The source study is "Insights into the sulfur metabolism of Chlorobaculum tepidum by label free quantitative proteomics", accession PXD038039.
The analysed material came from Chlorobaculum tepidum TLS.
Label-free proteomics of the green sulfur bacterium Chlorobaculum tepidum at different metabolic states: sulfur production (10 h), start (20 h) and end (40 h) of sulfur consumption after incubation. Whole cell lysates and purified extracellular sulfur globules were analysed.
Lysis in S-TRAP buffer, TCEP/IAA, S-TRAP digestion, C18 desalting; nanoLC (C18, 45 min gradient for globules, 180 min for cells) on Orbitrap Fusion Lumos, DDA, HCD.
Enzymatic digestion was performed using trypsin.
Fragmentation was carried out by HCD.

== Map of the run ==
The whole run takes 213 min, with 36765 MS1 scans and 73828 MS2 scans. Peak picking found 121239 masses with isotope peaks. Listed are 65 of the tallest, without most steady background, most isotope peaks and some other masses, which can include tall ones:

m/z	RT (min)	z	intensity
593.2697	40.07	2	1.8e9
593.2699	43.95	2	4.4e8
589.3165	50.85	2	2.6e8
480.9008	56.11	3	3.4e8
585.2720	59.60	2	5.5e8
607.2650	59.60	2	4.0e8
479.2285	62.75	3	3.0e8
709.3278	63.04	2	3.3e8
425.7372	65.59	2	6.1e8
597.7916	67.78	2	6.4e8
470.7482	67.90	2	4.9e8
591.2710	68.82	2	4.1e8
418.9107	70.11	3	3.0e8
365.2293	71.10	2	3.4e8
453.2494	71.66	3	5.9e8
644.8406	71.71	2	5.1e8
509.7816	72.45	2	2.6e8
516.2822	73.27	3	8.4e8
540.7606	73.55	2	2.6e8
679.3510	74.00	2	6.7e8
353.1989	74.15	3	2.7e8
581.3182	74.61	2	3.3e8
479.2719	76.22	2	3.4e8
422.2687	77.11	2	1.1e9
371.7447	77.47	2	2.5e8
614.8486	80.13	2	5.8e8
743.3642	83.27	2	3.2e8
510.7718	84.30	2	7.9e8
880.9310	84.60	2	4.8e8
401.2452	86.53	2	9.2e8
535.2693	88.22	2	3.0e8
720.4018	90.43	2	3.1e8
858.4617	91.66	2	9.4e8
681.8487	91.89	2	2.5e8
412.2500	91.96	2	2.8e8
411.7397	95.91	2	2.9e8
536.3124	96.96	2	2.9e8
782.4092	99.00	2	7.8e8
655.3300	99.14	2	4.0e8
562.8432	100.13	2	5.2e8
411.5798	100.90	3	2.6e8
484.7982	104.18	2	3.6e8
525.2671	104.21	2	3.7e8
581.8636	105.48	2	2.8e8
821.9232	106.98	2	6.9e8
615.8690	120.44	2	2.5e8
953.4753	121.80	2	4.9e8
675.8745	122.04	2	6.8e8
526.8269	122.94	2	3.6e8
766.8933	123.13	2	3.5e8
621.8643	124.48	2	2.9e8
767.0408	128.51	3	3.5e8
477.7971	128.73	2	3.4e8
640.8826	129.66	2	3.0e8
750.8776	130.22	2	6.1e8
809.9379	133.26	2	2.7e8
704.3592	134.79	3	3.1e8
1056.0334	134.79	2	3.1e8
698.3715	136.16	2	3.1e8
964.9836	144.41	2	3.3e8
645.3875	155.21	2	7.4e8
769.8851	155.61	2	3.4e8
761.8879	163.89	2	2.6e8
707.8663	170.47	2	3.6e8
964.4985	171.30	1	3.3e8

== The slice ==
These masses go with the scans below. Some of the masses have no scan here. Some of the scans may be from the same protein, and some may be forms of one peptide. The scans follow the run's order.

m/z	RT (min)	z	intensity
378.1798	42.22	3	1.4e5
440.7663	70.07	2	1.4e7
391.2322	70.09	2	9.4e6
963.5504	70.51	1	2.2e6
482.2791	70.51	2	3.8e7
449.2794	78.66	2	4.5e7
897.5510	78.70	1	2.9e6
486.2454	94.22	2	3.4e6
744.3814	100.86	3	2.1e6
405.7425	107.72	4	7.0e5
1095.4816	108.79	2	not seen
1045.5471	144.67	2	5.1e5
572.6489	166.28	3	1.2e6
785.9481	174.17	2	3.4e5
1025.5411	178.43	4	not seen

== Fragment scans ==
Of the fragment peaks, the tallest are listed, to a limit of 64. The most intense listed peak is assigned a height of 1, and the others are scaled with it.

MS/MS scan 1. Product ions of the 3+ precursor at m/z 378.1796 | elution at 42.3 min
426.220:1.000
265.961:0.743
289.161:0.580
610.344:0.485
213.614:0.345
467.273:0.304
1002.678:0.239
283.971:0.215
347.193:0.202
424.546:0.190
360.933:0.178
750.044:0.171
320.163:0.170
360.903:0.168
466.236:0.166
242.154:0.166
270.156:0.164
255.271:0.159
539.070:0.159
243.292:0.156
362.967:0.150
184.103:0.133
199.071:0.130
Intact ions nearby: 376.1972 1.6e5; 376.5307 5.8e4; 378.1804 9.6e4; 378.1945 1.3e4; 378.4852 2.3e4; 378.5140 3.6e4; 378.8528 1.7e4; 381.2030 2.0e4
Peaks accounted for:
213.61 → y3++
270.16 → y4++
289.16 → y2
426.22 → y3
610.34 → y5
Interpretation: M[Oxidation]LDM[Oxidation]AIHNR
Est. probability: 0.99
From: Lipase, putative (CT1312, Q8KCU8)

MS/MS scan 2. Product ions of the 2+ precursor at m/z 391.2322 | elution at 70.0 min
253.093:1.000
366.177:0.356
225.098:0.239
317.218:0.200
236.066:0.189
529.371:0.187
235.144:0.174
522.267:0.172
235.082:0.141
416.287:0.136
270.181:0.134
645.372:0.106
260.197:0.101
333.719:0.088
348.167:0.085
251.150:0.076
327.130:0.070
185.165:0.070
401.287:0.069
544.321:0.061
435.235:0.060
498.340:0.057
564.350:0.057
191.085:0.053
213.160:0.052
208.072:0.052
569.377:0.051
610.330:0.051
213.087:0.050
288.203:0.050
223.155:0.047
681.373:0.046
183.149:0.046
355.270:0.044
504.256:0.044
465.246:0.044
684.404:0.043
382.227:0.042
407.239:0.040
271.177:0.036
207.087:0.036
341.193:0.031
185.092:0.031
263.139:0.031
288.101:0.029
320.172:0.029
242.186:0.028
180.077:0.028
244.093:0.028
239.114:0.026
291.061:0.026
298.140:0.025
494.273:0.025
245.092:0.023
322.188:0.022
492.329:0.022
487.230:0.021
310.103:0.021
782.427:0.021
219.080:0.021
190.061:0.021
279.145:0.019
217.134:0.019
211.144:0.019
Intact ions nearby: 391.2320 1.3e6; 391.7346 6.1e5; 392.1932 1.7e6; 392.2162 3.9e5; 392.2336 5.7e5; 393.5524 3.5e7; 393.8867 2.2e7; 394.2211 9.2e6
Peaks accounted for:
185.17 → int. LV-CO
213.16 → int. LV
223.16 → int. HL-CO
225.10 → a2
235.08 → b2-H2O
242.19 → y2-H2O
251.15 → int. HL
253.09 → b2
260.20 → y2
270.18 → int. LVG
317.22 → y3
333.72 → y6++
348.17 → b3-H2O
366.18 → b3
382.23 → parent-H2O++
407.24 → int. HLVG
416.29 → y4
465.25 → b4
494.27 → a5
504.26 → b5-H2O
522.27 → b5
529.37 → y5
Interpretation: DHLVGLK
Est. probability: 0.98
From: DNA-directed RNA polymerase subunit beta' (rpoC, Q8KG14)

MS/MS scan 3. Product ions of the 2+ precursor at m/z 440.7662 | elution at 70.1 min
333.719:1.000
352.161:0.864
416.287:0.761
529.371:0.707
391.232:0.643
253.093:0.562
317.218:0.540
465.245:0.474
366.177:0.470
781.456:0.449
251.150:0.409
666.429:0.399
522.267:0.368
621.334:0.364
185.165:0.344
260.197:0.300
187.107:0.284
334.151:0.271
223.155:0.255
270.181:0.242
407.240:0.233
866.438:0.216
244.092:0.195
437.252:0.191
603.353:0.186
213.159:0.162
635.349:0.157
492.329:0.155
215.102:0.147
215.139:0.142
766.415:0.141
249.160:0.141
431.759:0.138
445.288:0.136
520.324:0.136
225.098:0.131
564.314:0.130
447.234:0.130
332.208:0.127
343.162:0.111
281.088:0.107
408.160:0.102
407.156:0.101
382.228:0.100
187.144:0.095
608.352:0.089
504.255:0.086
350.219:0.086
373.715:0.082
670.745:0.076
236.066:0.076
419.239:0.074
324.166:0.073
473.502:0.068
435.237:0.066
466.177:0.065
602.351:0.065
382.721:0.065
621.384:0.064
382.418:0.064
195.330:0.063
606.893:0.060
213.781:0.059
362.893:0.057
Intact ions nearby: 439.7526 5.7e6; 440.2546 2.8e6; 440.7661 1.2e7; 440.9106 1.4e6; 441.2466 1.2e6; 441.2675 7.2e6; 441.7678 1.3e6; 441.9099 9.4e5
Relative to scan 2, this peptide measures about 99.07 Da heavier. The two peak together, so the shorter may have broken off the longer in the ion source. Shared peaks include scan 2's y2, y3, y4, y5 and y6++. Moved by the same mass: scan 2's b2 to 352.16 (b3 here), b3 to 465.25 (b4 here), b4 to 564.31 (b5 here), b5 to 621.33 (b6 here).
Peaks accounted for:
185.17 → int. LV-CO
187.11 → a2
213.16 → int. LV
215.10 → b2
223.16 → int. HL-CO
225.10 → int. DH-CO
251.15 → int. HL
253.09 → int. DH
260.20 → y2
270.18 → int. LVG
317.22 → y3
324.17 → a3
333.72 → y6++
334.15 → b3-H2O
350.22 → int. HLV
352.16 → b3
366.18 → int. DHL
382.23 → y7-H2O++
382.72 → y7-NH3++
391.23 → y7++
407.24 → int. HLVG
416.29 → y4
431.76 → parent-H2O++
437.25 → a4
447.23 → b4-H2O
465.25 → b4
529.37 → y5
564.31 → b5
621.33 → b6
666.43 → y6
781.46 → y7
Interpretation: VDHLVGLK
Est. probability: 0.99
From: DNA-directed RNA polymerase subunit beta' (rpoC, Q8KG14)

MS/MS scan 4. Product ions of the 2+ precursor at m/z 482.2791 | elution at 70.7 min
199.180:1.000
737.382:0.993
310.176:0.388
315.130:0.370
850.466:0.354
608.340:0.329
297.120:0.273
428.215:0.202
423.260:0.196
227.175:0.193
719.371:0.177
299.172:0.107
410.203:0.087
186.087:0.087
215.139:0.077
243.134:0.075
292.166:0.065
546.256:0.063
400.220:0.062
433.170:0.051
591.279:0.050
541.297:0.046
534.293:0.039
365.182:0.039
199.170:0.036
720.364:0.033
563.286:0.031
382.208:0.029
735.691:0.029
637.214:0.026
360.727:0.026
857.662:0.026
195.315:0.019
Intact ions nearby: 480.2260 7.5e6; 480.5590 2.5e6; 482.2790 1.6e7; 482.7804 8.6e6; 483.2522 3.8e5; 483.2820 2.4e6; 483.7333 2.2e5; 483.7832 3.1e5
Peaks accounted for:
186.09 → int. GQ
199.18 → a2
215.14 → int. IE-CO
227.18 → b2
243.13 → int. IE
292.17 → y2-H2O
297.12 → int. EGQ-H2O
299.17 → int. GQL
310.18 → y2
315.13 → int. EGQ
423.26 → y3
428.22 → int. IEGQ
534.29 → y4-NH3
541.30 → b5
608.34 → y5
719.37 → y6-H2O
737.38 → y6
850.47 → y7
Interpretation: IIEGQLYK
Est. probability: 0.99
From: DNA-directed RNA polymerase subunit beta' (rpoC, Q8KG14)

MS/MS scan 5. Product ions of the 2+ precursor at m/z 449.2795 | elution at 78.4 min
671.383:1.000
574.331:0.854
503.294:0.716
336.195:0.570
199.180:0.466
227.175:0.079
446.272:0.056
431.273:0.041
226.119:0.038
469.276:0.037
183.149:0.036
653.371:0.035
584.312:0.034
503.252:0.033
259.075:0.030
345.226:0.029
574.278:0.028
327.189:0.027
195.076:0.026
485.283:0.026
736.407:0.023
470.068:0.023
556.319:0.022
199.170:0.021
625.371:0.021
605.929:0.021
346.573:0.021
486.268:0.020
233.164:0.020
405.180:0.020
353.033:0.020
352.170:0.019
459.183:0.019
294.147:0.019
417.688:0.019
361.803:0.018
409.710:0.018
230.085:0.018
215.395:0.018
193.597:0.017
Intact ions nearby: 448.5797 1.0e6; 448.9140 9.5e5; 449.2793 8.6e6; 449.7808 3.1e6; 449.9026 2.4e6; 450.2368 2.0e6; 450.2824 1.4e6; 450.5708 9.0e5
Peaks accounted for:
199.18 → a2
226.12 → int. PAG
227.18 → b2
327.19 → y7-H2O++
336.20 → y7++
345.23 → y3
446.27 → y4
485.28 → y5-H2O
486.27 → y5-NH3
503.29 → y5
556.32 → y6-H2O
574.33 → y6
653.37 → y7-H2O
671.38 → y7
Interpretation: LIPAGTGLR
Est. probability: 0.99
From: DNA-directed RNA polymerase subunit beta' (rpoC, Q8KG14)

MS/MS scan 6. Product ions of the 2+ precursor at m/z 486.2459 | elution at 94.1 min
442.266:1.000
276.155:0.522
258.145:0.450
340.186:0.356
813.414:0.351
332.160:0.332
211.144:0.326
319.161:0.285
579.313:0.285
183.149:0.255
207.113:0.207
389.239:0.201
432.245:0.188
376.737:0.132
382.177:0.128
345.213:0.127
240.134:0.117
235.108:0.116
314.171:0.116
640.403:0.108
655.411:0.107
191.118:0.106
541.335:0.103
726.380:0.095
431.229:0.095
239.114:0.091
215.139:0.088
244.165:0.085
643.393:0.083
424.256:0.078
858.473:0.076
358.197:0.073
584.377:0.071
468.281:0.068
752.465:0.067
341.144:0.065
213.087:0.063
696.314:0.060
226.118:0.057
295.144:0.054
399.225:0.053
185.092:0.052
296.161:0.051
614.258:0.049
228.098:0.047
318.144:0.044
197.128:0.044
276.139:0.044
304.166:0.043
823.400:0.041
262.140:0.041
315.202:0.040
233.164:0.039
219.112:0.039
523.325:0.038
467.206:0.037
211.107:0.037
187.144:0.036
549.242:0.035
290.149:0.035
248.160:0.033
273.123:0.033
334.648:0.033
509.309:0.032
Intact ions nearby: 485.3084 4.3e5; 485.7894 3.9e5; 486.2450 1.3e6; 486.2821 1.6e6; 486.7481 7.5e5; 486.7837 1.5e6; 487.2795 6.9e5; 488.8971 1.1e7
Peaks accounted for:
228.10 → b3-H2O
262.14 → y2
319.16 → y3
432.25 → y4
579.31 → y5
726.38 → y6
813.41 → y7
Interpretation: SASFFIGDK
Est. probability: 0.99
From: D-glycero-D-manno-heptose-1,7-bisphosphate 7-phosphatase (gmhB, Q8KAY7)
Probably co-isolated: FAPAGVLAPK, charge 2, m/z 485.79; its peaks: b2 219.11, y2 244.17, y3 315.20, y6 584.38, y7 655.41, y8 752.47

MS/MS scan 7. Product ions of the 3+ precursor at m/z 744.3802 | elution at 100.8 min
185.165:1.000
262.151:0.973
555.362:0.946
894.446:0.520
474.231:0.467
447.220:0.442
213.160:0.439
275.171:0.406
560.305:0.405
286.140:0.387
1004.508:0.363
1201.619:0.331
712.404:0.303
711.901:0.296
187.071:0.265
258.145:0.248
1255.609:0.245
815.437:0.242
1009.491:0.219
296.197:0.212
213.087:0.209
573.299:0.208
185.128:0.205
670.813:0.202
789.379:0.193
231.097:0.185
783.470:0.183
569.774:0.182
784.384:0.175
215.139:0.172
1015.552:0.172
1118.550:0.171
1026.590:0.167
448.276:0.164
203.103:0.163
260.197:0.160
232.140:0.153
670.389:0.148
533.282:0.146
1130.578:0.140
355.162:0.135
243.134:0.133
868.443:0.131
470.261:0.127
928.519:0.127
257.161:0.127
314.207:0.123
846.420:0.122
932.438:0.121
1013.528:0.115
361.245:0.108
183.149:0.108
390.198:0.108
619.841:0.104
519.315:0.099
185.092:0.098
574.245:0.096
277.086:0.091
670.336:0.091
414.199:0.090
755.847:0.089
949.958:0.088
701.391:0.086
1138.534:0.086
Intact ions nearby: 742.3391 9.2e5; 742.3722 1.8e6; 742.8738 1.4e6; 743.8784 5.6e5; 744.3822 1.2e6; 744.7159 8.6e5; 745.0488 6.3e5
Peaks accounted for:
185.17 → a2
213.16 → b2
260.20 → y2
296.20 → b3-H2O
314.21 → b3
355.16 → int. PEQ
361.25 → y3
448.28 → y4
519.32 → y5
533.28 → int. PLGGAH
789.38 → y15++
894.45 → y17++
949.96 → y18-H2O++
1004.51 → y9
1009.49 → y19++
1118.55 → y10
1255.61 → y11
Interpretation: IVTEPLGGAHHNPEQMASTLK picked at isotope +1
Est. probability: 0.90
From: Acetyl-coenzyme A carboxylase carboxyl transferase subunit alpha (accA, Q8KG09)

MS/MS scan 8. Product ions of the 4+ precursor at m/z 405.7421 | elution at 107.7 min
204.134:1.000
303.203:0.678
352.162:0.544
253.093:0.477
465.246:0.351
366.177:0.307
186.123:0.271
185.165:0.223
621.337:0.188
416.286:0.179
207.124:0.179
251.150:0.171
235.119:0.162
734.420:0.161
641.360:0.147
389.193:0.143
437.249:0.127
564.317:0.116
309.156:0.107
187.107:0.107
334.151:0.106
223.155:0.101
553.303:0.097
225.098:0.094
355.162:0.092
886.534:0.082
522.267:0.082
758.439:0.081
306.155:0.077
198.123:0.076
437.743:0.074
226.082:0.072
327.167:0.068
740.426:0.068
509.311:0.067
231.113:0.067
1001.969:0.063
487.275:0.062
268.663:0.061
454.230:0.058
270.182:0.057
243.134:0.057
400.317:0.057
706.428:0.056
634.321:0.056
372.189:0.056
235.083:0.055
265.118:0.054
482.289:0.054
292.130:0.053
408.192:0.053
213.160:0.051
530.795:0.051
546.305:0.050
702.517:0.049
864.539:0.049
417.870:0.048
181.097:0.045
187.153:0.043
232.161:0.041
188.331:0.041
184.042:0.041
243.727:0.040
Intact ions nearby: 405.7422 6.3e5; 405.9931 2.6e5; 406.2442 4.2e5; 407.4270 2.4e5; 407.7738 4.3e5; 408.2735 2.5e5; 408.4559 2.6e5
Relative to scan 3, this peptide measures about 739.42 Da heavier. Recurring here: that scan's b3, b4, b5 and b6.
Peaks accounted for:
185.17 → int. LV-CO
186.12 → y2-H2O
187.11 → a2
204.13 → y2
213.16 → int. LV
223.16 → int. HL-CO
225.10 → int. DH-CO
251.15 → int. HL
253.09 → int. DH
270.18 → int. LVG
303.20 → y3
334.15 → b3-H2O
352.16 → b3
366.18 → int. DHL
372.19 → int. KEN
416.29 → y4
437.25 → a4
465.25 → b4
487.28 → b9-H2O++
546.31 → b5-H2O
553.30 → b10++
564.32 → b5
621.34 → b6
706.43 → a7
734.42 → b7
740.43 → y7-H2O
758.44 → y7
886.53 → y8
Interpretation: VDHLVGLKENVIVGK
Est. probability: 0.99
From: DNA-directed RNA polymerase subunit beta' (rpoC, Q8KG14)

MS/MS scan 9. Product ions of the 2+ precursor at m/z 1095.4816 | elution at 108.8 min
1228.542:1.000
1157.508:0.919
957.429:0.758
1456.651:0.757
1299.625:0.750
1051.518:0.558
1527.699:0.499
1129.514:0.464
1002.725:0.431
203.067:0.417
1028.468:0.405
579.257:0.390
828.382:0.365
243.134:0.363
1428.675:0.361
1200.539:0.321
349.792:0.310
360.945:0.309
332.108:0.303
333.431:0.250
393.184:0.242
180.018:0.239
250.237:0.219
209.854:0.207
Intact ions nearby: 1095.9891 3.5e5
Peaks accounted for:
203.07 → int. SD
243.13 → y2-H2O
332.11 → int. SDE
579.26 → b10++
828.38 → b7
957.43 → b8
1028.47 → b9
1129.51 → a10
1157.51 → b10
1228.54 → b11
1456.65 → b13
1527.70 → b14
Interpretation: LRDNEAEEAEAVEAASDEEI
Est. probability: 0.90
From: DNA-directed RNA polymerase subunit beta' (rpoC, Q8KG14)

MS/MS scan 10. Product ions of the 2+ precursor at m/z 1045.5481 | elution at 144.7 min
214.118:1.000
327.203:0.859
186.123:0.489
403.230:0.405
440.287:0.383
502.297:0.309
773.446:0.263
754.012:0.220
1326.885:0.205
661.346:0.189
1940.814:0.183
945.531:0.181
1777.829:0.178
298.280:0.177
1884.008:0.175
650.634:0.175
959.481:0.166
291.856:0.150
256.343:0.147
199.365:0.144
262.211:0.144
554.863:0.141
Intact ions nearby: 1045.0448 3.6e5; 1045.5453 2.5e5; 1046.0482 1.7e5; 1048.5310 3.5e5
Peaks accounted for: none
Interpretation: unassigned

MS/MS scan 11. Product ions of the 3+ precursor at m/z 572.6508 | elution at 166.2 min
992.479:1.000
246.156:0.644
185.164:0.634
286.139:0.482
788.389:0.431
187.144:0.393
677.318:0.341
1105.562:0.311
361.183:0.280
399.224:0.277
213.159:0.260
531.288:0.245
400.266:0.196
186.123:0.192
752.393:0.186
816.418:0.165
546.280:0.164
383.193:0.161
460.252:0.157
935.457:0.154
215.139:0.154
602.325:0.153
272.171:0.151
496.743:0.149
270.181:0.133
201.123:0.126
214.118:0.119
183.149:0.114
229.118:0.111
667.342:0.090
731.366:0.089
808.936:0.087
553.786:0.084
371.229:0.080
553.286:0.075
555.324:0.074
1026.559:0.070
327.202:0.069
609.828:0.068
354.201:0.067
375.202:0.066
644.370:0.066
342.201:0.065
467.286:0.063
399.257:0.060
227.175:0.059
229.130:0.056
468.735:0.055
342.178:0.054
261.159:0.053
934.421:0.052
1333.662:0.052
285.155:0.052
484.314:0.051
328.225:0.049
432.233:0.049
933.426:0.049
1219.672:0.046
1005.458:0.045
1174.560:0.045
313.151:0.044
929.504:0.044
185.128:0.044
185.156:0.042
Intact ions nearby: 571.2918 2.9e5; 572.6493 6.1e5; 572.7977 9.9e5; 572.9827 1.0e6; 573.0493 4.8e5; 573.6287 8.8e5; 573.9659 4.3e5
Peaks accounted for:
185.16 → a2
201.12 → int. LD-CO
213.16 → b2
227.18 → int. LL
229.12 → int. LD
270.18 → b3
272.17 → y2
286.14 → int. GLD
342.20 → int. LDL
375.20 → int. LGFG
399.22 → int. LGLD
400.27 → y3
496.74 → y9++
553.29 → y10++
553.79 → y10++ isotope
602.33 → y5
609.83 → y11++
667.34 → y12++
731.37 → y6
752.39 → y14++
788.39 → y7
808.94 → y15++
935.46 → y8
992.48 → y9
1105.56 → y10
1333.66 → y12
Interpretation: VLGLDLLGFGESDKPR
Est. probability: 0.99
From: Lipase, putative (CT1312, Q8KCU8)

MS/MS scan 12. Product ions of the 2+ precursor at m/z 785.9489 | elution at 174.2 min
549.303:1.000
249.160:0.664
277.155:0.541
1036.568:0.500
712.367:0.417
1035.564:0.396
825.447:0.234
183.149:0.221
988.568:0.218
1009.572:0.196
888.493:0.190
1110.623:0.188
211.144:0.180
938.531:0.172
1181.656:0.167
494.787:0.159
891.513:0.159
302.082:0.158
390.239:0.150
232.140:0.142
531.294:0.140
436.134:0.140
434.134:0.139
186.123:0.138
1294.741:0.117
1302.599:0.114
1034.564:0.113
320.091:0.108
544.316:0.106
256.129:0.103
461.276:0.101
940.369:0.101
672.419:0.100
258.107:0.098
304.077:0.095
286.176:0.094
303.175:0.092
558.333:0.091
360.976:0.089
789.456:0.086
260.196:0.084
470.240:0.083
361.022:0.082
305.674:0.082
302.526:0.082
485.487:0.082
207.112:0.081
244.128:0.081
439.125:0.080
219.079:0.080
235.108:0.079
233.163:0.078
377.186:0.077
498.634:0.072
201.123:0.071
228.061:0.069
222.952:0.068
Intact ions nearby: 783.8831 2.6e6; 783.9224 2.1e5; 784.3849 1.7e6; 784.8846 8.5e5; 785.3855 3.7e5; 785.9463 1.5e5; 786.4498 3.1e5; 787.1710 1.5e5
Peaks accounted for:
244.13 → int. ATA
249.16 → a2
256.13 → int. PGT
277.16 → b2
286.18 → int. LAT
390.24 → b3
461.28 → b4
531.29 → y5-H2O
544.32 → b5-H2O
549.30 → y5
712.37 → y6
825.45 → y7
938.53 → y8
1009.57 → y9
1110.62 → y10
1181.66 → y11
1294.74 → y12
Interpretation: YLLATALLYPGTFK
Est. probability: 0.99
From: Lipase, putative (CT1312, Q8KCU8)

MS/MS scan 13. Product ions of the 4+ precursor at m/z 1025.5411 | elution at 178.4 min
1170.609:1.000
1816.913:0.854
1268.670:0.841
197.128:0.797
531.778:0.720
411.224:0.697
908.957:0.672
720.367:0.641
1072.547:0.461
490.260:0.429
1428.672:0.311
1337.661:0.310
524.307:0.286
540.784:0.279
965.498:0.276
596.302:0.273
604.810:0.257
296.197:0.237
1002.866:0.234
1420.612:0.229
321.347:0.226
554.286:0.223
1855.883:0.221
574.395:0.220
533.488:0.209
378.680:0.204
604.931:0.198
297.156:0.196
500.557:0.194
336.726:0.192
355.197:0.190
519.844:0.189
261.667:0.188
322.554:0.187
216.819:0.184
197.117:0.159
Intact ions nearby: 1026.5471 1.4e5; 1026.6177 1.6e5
Peaks accounted for: none
Interpretation: no peptide assigned

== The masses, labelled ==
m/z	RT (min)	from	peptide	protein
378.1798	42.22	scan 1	M[Oxidation]LDM[Oxidation]AIHNR	Lipase, putative (Q8KCU8)
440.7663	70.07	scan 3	VDHLVGLK	rpoC
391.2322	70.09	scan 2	DHLVGLK	rpoC
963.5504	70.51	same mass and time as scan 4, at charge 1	IIEGQLYK	rpoC
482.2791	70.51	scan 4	IIEGQLYK	rpoC
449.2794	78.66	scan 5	LIPAGTGLR	rpoC
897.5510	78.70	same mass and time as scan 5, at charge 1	LIPAGTGLR	rpoC
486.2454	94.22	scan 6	SASFFIGDK	gmhB
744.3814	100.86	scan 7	IVTEPLGGAHHNPEQMASTLK picked at isotope +1	accA
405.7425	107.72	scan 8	VDHLVGLKENVIVGK	rpoC
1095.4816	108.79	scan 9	LRDNEAEEAEAVEAASDEEI	rpoC
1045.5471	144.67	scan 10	unassigned	-
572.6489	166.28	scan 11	VLGLDLLGFGESDKPR	Lipase, putative (Q8KCU8)
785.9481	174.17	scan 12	YLLATALLYPGTFK	Lipase, putative (Q8KCU8)
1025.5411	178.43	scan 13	unassigned	-

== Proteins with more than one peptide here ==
- Scans 1, 11 and 12: 3 peptides of Lipase, putative (CT1312, Q8KCU8). These scans cover residues 53-68, 107-120 and 162-170 of its 283 residues.
- Scans 2, 3, 4, 5, 8 and 9: 6 peptides of DNA-directed RNA polymerase subunit beta' (rpoC, Q8KG14). These scans cover residues 1366-1373, 1441-1464 and 1471-1490 of its 1490 residues.